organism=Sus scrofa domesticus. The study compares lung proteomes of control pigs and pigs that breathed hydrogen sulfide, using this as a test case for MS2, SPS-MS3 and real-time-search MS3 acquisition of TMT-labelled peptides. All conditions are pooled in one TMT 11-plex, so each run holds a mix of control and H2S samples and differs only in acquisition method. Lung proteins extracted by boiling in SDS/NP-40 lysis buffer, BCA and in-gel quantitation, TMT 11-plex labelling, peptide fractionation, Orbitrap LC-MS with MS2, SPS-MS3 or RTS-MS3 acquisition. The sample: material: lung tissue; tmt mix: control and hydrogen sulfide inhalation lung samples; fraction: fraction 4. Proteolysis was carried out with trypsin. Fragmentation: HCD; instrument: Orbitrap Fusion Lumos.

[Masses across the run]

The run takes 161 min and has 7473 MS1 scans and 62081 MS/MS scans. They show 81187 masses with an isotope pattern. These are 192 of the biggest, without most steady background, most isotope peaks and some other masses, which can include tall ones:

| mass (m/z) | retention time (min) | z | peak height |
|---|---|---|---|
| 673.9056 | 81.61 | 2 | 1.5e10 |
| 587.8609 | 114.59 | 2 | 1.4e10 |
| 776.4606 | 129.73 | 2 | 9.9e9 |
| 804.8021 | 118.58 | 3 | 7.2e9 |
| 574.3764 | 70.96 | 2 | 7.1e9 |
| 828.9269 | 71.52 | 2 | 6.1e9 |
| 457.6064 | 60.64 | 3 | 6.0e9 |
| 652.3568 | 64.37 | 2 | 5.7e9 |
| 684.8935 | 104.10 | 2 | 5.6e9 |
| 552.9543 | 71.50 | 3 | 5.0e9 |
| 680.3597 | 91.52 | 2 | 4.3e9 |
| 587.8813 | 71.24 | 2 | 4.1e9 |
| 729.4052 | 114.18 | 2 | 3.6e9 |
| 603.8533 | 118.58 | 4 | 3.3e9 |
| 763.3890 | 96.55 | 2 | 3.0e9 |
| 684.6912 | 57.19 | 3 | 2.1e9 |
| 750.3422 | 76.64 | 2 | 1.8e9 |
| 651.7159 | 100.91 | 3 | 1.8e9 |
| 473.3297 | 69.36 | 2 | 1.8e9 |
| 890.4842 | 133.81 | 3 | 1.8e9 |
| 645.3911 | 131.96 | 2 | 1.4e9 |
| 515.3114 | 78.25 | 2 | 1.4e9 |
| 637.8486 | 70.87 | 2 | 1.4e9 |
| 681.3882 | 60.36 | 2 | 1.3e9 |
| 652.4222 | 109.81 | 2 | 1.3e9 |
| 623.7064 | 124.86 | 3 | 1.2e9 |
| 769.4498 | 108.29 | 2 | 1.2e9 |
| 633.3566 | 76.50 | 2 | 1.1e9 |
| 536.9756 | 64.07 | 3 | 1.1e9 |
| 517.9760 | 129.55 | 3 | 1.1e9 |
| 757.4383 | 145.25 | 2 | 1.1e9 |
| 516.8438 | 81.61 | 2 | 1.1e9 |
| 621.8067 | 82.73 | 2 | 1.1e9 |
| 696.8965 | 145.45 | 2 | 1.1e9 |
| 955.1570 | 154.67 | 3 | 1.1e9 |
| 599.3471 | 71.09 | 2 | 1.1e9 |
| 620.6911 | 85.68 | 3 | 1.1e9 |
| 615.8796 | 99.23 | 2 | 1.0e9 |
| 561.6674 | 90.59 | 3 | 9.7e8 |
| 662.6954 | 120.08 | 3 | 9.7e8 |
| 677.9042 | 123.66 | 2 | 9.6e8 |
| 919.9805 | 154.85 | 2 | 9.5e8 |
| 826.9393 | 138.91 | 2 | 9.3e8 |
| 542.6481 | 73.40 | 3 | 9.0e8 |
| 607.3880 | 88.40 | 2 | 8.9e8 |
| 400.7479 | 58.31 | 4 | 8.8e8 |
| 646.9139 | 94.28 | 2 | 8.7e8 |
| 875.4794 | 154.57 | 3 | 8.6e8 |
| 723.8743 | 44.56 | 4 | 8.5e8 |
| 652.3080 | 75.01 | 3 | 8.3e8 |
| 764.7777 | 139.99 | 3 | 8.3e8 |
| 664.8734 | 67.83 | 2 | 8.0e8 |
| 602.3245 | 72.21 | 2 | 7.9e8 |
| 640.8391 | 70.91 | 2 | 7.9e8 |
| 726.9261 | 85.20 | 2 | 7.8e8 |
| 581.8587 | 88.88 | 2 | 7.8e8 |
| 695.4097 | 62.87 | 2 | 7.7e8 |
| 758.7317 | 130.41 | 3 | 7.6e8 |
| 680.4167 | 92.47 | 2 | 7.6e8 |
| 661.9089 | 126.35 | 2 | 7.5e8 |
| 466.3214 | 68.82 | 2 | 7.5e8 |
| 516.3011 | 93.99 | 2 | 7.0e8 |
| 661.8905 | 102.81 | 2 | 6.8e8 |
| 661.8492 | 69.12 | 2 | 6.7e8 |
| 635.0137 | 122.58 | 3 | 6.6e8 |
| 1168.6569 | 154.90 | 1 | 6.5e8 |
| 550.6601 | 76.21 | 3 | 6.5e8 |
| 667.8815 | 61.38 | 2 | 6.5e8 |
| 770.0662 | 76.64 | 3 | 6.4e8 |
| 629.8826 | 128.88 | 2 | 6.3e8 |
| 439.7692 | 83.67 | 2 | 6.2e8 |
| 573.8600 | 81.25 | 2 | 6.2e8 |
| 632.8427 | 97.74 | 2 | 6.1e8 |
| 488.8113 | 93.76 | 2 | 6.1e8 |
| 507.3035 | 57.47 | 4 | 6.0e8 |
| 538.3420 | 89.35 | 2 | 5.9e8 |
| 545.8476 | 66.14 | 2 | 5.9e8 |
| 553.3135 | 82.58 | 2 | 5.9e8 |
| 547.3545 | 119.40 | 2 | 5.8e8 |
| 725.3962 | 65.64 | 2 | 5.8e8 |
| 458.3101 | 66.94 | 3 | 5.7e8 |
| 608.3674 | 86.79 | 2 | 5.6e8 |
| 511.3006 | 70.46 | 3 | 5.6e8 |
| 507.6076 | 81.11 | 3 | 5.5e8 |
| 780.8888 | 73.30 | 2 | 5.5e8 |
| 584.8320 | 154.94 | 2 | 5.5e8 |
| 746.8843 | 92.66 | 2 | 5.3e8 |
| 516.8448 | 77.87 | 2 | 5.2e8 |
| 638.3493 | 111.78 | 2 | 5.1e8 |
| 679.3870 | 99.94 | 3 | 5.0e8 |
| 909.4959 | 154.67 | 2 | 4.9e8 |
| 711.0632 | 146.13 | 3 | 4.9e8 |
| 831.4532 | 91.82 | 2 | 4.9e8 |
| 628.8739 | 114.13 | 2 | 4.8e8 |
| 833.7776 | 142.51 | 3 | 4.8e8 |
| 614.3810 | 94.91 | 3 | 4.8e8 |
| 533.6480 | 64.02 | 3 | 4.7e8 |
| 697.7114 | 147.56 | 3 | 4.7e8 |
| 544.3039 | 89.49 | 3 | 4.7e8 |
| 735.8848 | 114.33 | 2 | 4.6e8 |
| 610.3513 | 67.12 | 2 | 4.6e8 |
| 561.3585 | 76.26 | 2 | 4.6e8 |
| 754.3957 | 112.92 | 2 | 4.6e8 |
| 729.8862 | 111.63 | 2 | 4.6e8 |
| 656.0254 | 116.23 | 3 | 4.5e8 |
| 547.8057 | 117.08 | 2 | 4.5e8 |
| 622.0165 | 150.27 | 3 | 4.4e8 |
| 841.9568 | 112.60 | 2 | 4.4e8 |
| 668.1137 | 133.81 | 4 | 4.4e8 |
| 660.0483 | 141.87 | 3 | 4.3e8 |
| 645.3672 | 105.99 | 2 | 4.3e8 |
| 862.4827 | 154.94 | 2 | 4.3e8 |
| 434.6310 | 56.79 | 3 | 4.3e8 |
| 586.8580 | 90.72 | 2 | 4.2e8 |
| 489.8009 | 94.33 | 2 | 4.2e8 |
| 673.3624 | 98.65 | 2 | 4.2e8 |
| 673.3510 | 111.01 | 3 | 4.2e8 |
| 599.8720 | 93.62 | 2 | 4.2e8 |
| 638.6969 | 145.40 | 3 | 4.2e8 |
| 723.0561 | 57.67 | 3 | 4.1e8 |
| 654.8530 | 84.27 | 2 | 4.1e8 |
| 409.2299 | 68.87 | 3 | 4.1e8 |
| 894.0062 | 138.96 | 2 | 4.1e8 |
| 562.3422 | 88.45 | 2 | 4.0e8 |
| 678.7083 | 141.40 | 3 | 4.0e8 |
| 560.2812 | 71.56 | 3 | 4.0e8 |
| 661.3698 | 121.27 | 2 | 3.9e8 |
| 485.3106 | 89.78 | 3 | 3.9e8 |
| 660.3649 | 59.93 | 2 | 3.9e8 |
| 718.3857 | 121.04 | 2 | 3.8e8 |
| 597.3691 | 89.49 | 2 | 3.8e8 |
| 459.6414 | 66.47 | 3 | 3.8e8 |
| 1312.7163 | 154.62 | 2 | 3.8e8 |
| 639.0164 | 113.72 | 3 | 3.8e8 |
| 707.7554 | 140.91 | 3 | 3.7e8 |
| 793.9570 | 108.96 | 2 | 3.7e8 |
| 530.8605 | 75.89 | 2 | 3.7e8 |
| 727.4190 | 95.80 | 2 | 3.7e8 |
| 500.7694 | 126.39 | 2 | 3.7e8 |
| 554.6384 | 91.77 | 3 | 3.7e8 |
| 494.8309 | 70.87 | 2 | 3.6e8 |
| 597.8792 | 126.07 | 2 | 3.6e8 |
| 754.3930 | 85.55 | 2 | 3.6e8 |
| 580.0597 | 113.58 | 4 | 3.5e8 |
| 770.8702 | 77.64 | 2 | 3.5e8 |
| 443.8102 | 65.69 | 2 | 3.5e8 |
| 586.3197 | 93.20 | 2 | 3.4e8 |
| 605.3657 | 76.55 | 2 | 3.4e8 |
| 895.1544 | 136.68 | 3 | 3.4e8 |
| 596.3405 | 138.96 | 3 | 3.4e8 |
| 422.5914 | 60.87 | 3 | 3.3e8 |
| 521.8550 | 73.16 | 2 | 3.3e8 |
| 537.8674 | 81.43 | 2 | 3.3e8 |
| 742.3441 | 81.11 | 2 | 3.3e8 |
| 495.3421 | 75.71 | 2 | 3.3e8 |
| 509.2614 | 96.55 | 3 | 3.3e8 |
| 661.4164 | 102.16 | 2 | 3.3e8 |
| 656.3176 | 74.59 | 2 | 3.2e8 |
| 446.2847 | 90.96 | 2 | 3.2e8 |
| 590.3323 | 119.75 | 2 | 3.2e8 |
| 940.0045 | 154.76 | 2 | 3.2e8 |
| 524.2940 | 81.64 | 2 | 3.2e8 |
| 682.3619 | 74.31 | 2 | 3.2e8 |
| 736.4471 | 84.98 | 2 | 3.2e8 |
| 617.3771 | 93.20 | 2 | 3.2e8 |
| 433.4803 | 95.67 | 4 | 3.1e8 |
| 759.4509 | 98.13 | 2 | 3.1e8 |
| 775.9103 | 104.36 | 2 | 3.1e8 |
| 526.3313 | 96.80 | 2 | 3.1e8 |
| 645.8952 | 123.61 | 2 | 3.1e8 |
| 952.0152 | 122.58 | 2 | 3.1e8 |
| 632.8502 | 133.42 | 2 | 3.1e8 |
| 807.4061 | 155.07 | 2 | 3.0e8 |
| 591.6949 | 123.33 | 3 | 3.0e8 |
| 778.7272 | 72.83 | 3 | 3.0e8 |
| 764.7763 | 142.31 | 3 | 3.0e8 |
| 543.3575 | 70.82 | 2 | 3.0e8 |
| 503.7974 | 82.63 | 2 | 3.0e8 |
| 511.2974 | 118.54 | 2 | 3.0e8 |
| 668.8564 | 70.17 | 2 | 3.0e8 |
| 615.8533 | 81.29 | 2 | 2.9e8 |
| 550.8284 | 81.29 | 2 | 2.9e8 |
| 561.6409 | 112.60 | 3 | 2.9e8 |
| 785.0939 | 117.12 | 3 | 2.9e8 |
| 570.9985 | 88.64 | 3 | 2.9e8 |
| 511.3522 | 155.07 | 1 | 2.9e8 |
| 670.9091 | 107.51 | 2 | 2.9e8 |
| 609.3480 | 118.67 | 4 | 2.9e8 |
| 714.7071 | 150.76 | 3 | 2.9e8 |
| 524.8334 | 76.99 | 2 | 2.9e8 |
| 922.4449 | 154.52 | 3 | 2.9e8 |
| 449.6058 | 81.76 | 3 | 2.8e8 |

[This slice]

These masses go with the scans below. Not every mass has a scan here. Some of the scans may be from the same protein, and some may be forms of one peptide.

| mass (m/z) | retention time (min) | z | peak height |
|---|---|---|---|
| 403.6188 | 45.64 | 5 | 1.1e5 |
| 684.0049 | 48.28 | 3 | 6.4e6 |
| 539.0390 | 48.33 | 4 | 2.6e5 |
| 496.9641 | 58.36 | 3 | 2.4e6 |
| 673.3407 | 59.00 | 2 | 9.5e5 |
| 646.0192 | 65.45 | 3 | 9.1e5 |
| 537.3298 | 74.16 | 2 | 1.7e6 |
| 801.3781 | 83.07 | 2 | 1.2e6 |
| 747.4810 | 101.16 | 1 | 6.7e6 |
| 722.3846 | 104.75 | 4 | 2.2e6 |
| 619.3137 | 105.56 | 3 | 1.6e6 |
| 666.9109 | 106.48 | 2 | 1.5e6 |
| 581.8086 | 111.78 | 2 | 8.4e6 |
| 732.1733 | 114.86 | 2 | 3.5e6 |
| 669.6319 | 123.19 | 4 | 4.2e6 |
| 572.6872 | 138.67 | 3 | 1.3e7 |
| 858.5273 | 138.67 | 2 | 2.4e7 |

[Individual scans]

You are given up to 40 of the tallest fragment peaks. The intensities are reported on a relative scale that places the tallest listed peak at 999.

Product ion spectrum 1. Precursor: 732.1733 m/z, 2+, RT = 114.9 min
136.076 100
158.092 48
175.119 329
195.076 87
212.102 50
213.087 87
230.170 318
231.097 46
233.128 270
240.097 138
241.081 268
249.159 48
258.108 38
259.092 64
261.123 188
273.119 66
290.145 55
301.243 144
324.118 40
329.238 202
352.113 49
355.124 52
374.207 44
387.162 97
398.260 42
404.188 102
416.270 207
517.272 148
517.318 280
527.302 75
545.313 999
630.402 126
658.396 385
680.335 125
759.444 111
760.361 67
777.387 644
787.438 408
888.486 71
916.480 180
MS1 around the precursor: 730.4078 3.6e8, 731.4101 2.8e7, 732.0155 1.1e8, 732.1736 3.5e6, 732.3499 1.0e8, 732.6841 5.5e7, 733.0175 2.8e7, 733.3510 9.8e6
Ions assigned: nothing assigned
Hits: unassigned

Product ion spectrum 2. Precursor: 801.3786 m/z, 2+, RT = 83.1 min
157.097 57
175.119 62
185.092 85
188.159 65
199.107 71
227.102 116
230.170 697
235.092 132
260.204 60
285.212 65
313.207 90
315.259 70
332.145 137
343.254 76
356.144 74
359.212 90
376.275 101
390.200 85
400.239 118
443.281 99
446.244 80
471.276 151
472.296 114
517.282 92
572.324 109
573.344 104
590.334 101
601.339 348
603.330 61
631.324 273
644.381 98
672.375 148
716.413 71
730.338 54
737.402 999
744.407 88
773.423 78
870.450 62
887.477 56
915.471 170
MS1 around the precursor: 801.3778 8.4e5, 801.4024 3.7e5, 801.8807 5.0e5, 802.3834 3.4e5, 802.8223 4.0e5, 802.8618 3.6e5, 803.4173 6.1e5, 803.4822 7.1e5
Ions assigned:
mz,ion
230.170,intact tag
235.092,y2
332.145,y3
359.212,b1
446.244,b2
517.282,b3
603.330,a4
631.324,b4
716.413,a5
744.407,b5
887.477,a7
915.471,b7
Hits: {"[TMT6plex]-ESANLGNPEEPSE": "99%"}
From: Rab proteins geranylgeranyltransferase component A (CHM, K7GL59)

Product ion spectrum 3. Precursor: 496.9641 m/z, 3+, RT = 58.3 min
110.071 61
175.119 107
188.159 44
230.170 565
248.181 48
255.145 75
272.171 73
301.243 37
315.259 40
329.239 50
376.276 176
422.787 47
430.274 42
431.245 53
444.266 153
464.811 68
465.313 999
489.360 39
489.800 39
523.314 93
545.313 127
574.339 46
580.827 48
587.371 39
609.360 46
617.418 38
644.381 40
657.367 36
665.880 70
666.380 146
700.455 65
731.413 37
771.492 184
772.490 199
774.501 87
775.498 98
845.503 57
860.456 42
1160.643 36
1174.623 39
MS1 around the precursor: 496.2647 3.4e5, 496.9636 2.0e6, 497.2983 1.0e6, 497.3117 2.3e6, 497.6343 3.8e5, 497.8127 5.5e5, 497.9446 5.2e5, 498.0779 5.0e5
Ions assigned:
mz,ion
175.119,y1
230.170,intact tag
255.145,y2-NH3
272.171,y2
301.243,a1
329.239,b1
444.266,b2
523.314,y7^2
545.313,b3
574.339,internal SEK[TMT6plex]
580.827,y8^2
609.360,b7^2
644.381,b4
731.413,b5
845.503,y5
860.456,b6
1160.643,y8
Hits: {"[TMT6plex]-VDTVSEK[TMT6plex]PR": "99%"}
From: Histone-lysine N-methyltransferase NSD3 (NSD3, A0A4X1VUW9)

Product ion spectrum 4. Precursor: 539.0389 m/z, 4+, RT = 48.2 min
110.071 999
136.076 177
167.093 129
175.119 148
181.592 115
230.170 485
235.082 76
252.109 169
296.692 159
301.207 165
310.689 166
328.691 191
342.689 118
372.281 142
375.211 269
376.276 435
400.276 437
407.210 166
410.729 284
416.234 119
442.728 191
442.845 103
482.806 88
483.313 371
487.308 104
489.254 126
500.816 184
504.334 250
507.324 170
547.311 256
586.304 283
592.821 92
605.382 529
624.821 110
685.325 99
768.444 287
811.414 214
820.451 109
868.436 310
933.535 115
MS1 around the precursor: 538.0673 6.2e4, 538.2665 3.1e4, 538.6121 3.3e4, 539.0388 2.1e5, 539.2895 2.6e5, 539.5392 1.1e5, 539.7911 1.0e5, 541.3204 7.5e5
Ions assigned: nothing assigned
Hits: unassigned

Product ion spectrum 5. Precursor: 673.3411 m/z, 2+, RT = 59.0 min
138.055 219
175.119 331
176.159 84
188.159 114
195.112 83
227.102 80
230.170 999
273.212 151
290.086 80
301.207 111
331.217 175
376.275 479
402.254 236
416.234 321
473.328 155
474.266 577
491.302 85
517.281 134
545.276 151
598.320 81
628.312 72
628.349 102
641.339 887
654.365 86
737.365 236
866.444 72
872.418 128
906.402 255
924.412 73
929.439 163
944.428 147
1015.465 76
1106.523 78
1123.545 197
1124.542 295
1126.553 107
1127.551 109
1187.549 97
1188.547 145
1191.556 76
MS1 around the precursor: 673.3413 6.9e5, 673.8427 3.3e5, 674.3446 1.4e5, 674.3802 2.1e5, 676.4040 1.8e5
Ions assigned:
mz,ion
175.119,y1
230.170,intact tag
331.217,b1
402.254,b2
474.266,y4
628.349,b4
872.418,b6
929.439,b7
944.428,y8
1015.465,y9
Hits: {"[TMT6plex]-TAPEEN[Deamidated]GLER": "99%"}
From: 17S U2 SnRNP complex component HTATSF1 (A0A480PH82)

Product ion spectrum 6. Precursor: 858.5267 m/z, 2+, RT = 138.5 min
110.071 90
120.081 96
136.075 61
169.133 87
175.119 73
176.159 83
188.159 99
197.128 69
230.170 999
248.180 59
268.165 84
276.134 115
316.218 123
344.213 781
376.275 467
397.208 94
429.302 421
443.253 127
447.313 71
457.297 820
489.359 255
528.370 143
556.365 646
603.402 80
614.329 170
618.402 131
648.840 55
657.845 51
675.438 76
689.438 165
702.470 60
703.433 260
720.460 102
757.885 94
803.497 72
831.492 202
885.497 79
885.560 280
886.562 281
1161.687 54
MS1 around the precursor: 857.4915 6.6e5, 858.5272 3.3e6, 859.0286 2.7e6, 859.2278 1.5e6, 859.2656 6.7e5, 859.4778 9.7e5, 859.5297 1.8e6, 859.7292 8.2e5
Ions assigned:
mz,ion
120.081,imm F
169.133,internal PV-CO
197.128,internal PV
230.170,intact tag
268.165,internal PVA
276.134,internal FQ
316.218,a1
344.213,b1
376.275,y1
397.208,internal PVAE
429.302,a2
457.297,b2
489.359,y2
528.370,a3
556.365,b3
618.402,y3
675.438,a4
689.438,y4
703.433,b4
803.497,a5
831.492,b5
885.560,y6
886.562,y6+i
Hits: {"[TMT6plex]-NLVFQPVAELK[TMT6plex]": "99%"}
From: ATP-dependent 6-phosphofructokinase (A0A480PMR5)

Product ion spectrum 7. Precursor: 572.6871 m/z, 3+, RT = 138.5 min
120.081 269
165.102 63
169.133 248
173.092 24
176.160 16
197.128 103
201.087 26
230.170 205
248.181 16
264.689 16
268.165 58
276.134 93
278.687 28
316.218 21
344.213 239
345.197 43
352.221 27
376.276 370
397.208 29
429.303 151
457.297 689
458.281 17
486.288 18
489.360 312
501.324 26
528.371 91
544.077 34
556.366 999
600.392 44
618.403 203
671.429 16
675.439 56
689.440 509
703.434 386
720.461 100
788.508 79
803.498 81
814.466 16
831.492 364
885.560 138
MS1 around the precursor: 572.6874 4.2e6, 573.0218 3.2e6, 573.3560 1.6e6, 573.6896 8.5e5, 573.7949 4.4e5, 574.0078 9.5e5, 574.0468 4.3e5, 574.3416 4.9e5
Same neutral mass as scan 6, in a different charge state and at about the same time. Recurring here: scan 6's b3, b4, b5, y1, y2, y3, y4 and y6.
Ions assigned:
mz,ion
120.081,imm F
169.133,internal PV-CO
173.092,internal AE-CO
197.128,internal PV
201.087,internal AE
230.170,intact tag
268.165,internal PVA
276.134,internal FQ
316.218,a1
344.213,b1
376.276,y1
397.208,internal PVAE
429.303,a2
457.297,b2
489.360,y2
528.371,a3
556.366,b3
600.392,y3-H2O
618.403,y3
671.429,y4-H2O
675.439,a4
689.440,y4
703.434,b4
788.508,y5
803.498,a5
814.466,b5-NH3
831.492,b5
885.560,y6
Hits: {"[TMT6plex]-NLVFQPVAELK[TMT6plex]": "99%"}
From: ATP-dependent 6-phosphofructokinase (A0A480PMR5)

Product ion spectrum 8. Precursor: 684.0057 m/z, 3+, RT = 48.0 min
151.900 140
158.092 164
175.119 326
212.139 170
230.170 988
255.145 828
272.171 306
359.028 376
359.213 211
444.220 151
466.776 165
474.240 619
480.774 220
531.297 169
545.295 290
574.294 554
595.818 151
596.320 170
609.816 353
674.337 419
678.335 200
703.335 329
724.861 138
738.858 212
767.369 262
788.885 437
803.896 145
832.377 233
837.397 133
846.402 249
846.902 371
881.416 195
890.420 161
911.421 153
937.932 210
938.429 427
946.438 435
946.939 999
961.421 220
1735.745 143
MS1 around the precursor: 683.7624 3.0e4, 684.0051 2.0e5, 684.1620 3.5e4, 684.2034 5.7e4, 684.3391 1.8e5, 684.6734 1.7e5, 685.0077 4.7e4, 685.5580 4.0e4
Ions assigned:
mz,ion
158.092,y1-NH3
175.119,y1
230.170,intact tag
255.145,y2-NH3
272.171,y2
359.213,b1
474.240,b2
480.774,b4^2
545.295,b5^2
574.294,y6
609.816,b6^2
674.337,b7^2
678.335,prec-NH3^3
703.335,y7
738.858,b8^2
767.369,b9^2
788.885,y12^2
832.377,y8
837.397,b11-H2O^2
846.402,b11^2
846.902,b11^2+i
961.421,y9
Hits: {"[TMT6plex]-EDK[TMT6plex]EEEEEGTGSPR": "99%"}
From: Beta-arrestin-1 (ARRB1, A0A286ZND1)

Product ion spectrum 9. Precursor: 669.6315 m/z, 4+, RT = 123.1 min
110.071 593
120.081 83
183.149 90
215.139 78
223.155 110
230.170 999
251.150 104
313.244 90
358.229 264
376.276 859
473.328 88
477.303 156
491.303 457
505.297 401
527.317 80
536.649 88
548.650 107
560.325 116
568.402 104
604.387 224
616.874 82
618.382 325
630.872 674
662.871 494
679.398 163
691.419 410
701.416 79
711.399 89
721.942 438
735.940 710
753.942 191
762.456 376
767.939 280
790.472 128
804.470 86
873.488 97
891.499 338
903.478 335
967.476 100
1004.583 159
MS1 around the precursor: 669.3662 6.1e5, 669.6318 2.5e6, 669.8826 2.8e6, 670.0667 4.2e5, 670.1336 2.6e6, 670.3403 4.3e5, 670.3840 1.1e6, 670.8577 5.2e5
Ions assigned:
mz,ion
110.071,imm H
120.081,imm F
223.155,internal LH-CO
230.170,intact tag
251.150,internal LH
358.229,b1
376.276,y1
477.303,a2
491.303,y2
505.297,b2
560.325,internal SDK[TMT6plex]
568.402,internal K[TMT6plex]PL
604.387,y3
618.382,b3
662.871,b7^2
691.419,y4
701.416,b4-CH4SO
711.399,b8^2
762.456,y5
767.939,b9^2
873.488,y6-H2O
891.499,y6
903.478,b6-CH4SO
967.476,b6
1004.583,y7
Hits: {"[TMT6plex]-QFLM[Oxidation]SDK[TMT6plex]PLHLEASLDK[TMT6plex]": "99%"}
From: Beta-arrestin-1 (ARRB1, A0A286ZND1)

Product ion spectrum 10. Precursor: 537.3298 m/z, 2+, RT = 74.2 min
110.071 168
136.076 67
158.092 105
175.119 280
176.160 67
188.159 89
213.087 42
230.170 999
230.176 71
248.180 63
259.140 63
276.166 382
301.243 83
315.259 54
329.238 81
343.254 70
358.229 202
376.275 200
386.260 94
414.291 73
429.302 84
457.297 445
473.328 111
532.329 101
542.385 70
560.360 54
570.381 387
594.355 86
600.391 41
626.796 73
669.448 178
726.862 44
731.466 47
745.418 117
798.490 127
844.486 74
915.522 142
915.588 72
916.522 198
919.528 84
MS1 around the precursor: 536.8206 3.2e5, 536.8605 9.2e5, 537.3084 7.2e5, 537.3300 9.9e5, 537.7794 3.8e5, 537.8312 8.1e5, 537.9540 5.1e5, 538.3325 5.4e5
Ions assigned:
mz,ion
158.092,y1-NH3
175.119,y1
230.170,intact tag
259.140,y2-NH3
276.166,y2
301.243,a1
329.238,b1
386.260,b2
429.302,a3
457.297,b3
542.385,a4
570.381,b4
669.448,b5
745.418,y7
798.490,b6
Hits: {"[TMT6plex]-VGAIVETR": "99%"}
From: AT-rich interactive domain-containing protein 4A (ARID4A, A0A8D1AQ47)

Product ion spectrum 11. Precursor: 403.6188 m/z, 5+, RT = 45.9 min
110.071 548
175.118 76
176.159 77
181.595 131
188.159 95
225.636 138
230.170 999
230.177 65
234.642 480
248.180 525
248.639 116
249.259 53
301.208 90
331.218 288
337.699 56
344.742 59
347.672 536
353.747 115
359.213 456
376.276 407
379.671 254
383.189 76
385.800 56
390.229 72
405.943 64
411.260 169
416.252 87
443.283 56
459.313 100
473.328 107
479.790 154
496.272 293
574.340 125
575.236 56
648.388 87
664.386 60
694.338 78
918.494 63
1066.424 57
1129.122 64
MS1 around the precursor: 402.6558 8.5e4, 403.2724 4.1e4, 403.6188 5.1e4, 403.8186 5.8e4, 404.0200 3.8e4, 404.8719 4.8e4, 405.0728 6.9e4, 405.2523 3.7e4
Ions assigned: nothing assigned
Hits: none found

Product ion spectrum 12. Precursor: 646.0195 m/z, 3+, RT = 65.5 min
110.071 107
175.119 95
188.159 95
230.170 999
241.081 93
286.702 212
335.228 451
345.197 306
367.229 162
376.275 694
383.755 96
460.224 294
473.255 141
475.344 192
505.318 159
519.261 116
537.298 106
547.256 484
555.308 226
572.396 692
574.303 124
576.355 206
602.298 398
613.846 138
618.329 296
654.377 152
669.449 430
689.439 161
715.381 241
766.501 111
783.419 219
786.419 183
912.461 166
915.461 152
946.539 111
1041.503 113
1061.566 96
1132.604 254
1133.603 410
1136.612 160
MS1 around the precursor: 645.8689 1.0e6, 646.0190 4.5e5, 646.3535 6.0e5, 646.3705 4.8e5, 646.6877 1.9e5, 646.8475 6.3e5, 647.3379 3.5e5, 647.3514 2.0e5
Ions assigned:
mz,ion
110.071,imm H
230.170,intact tag
286.702,y3^2
335.228,y4^2
367.229,b1
376.275,y1
383.755,y5^2
475.344,y2
537.298,b3-H2O
555.308,b3
572.396,y3
654.377,b4
669.449,y4
766.501,y5
783.419,b5
912.461,b6
1041.503,b7
1136.612,y8-NH3
Hits: {"[TMT6plex]-HTSVEEEEPPPVK[TMT6plex]": "99%"}
From: Histone-lysine N-methyltransferase NSD3 (NSD3, A0A4X1VUW9)

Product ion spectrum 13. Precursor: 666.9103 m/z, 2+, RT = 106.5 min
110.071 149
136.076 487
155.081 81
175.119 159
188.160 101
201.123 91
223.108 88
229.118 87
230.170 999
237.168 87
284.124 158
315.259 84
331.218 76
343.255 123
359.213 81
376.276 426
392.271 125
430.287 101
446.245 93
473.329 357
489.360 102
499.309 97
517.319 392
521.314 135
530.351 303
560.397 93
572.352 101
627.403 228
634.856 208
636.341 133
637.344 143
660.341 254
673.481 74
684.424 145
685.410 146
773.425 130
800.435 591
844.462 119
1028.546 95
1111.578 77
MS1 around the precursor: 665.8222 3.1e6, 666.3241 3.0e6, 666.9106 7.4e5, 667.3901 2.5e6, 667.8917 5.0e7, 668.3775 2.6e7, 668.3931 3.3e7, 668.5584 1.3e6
Ions assigned:
mz,ion
230.170,intact tag
331.218,a1
359.213,b1
376.276,y1
446.245,b2
489.360,y2
517.319,a3
560.397,y3
660.341,b4
673.481,y4
773.425,b5
844.462,b6
Hits: {"[TMT6plex]-ESVDLALK[TMT6plex]": "65%", "[TMT6plex]-TEAEIALK[TMT6plex]": "35%"}
More than one sequence is compatible with the scan.
From: 17S U2 SnRNP complex component HTATSF1 (A0A480PH82), if the peptide is right
Probably mixed in: [TMT6plex]-ISSPADLDASGAGPGPK[TMT6plex]/3 at m/z 666.70, with b2 430.287, y2 473.329, y3 530.351, y4 627.403, y5 684.424, b5 685.410, b6 800.435, b8 1028.546

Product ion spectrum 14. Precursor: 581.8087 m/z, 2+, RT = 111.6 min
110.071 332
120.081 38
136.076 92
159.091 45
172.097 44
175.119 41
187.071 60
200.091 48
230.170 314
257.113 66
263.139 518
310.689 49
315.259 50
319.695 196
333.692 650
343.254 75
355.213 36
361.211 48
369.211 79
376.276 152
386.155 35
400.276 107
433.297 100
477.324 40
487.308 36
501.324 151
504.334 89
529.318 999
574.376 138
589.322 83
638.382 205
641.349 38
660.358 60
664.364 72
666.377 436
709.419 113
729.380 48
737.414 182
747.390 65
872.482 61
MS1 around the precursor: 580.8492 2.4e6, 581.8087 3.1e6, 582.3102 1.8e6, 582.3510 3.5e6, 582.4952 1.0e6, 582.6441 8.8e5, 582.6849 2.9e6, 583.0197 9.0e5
Ions assigned:
mz,ion
110.071,imm H
120.081,imm F
136.076,imm Y
187.071,internal GE
230.170,intact tag
263.139,y2
315.259,a1
333.692,b4^2
343.254,b1
369.211,b5^2
400.276,b2
501.324,a3
529.318,b3
638.382,a4
666.377,b4
709.419,a5
737.414,b5
Hits: {"[TMT6plex]-LGEHAYPF": "95%"}
From: Beta-arrestin-1 (ARRB1, A0A286ZND1)

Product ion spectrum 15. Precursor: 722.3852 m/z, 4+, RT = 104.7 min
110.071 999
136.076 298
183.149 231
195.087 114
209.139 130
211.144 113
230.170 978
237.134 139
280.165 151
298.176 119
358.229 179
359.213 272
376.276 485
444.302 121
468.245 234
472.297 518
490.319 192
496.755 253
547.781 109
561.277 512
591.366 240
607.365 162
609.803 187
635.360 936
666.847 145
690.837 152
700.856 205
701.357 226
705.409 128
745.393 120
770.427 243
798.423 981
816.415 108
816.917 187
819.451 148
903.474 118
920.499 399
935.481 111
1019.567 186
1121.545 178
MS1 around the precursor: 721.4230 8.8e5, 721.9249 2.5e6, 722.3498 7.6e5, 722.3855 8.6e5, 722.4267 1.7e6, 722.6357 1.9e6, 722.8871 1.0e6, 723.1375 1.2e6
Ions assigned:
mz,ion
110.071,imm H
136.076,imm Y
183.149,internal PI-CO
195.087,internal HG
209.139,internal VH-CO
211.144,internal PI
230.170,intact tag
237.134,internal VH
280.165,internal PIS-H2O
298.176,internal PIS
359.213,b1
376.276,y1
444.302,a2
468.245,b5^2
472.297,b2
490.319,y2
496.755,b6^2
561.277,b7^2
591.366,y3
607.365,a3
609.803,b8^2
635.360,b3
700.856,b10-H2O^2
701.357,b10-H2O^2+i
705.409,y4
770.427,a4
798.423,b4
816.415,b12^2
816.917,b12^2+i
819.451,y5
903.474,y6-NH3
920.499,y6
935.481,b5
1019.567,y7
1121.545,b7
Hits: {"[TMT6plex]-EIYYHGEPISVNVHVTNNTNK[TMT6plex]": "99%"}
From: Beta-arrestin-1 (ARRB1, A0A286ZND1)

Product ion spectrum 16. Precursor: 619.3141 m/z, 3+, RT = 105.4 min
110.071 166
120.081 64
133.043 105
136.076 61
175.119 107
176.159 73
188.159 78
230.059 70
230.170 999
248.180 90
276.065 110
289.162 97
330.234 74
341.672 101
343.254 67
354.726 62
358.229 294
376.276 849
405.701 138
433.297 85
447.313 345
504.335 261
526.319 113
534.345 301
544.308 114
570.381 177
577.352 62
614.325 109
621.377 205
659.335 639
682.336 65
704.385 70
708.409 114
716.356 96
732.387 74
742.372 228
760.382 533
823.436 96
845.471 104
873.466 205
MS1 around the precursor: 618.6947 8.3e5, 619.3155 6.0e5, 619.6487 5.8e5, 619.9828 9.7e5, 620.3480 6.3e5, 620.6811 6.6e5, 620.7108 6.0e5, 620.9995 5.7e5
Ions assigned:
mz,ion
133.043,imm C(cam)
230.170,intact tag
276.065,internal C[Carbamidomethyl]D
330.234,a1
358.229,b1
376.276,y1
447.313,y2
534.345,y3
544.308,b2
621.377,y4
659.335,b3
708.409,y5
732.387,a4
742.372,b4-H2O
760.382,b4
823.436,y6
845.471,a5
873.466,b5
Hits: {"[TMT6plex]-QWDTLC[Carbamidomethyl]DSSSAK[TMT6plex]": "99%"}
From: T-cell surface glycoprotein CD5 (CD5, F1RIA2)

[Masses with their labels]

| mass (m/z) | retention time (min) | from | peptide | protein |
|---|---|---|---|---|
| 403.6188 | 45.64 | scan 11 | no label | - |
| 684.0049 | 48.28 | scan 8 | [TMT6plex]-EDK[TMT6plex]EEEEEGTGSPR | ARRB1 |
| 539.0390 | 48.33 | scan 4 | no label | - |
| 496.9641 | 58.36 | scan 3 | [TMT6plex]-VDTVSEK[TMT6plex]PR | NSD3 |
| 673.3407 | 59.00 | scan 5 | [TMT6plex]-TAPEEN[Deamidated]GLER | 17S U2 SnRNP complex component HTATSF1 (A0A480PH82) |
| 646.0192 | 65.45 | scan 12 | [TMT6plex]-HTSVEEEEPPPVK[TMT6plex] | NSD3 |
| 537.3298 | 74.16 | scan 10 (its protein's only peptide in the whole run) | [TMT6plex]-VGAIVETR | ARID4A (rests on one peptide) |
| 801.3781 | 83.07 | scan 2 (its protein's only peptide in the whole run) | [TMT6plex]-ESANLGNPEEPSE | CHM (rests on one peptide) |
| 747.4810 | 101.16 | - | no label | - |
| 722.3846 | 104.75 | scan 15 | [TMT6plex]-EIYYHGEPISVNVHVTNNTNK[TMT6plex] | ARRB1 |
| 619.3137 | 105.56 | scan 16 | [TMT6plex]-QWDTLC[Carbamidomethyl]DSSSAK[TMT6plex] | CD5 |
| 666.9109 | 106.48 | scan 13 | [TMT6plex]-ESVDLALK[TMT6plex] (uncertain) | 17S U2 SnRNP complex component HTATSF1 (A0A480PH82), if the peptide is right |
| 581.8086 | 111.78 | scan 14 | [TMT6plex]-LGEHAYPF | ARRB1 |
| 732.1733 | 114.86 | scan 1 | no label | - |
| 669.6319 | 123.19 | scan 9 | [TMT6plex]-QFLM[Oxidation]SDK[TMT6plex]PLHLEASLDK[TMT6plex] | ARRB1 |
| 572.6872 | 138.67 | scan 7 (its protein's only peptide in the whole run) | [TMT6plex]-NLVFQPVAELK[TMT6plex] | ATP-dependent 6-phosphofructokinase (A0A480PMR5) (rests on one peptide) |
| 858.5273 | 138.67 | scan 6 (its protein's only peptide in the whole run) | [TMT6plex]-NLVFQPVAELK[TMT6plex] | ATP-dependent 6-phosphofructokinase (A0A480PMR5) (rests on one peptide) |

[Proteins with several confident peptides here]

- Scans 3 and 12: 2 peptides of Histone-lysine N-methyltransferase NSD3 (NSD3, A0A4X1VUW9). These scans cover residues 231-239 and 455-467 of its 1438 residues.
- Scans 8, 9, 14 and 15: 4 peptides of Beta-arrestin-1 (ARRB1, A0A286ZND1). These scans cover residues 297-304, 378-415 and 590-603 of its 607 residues.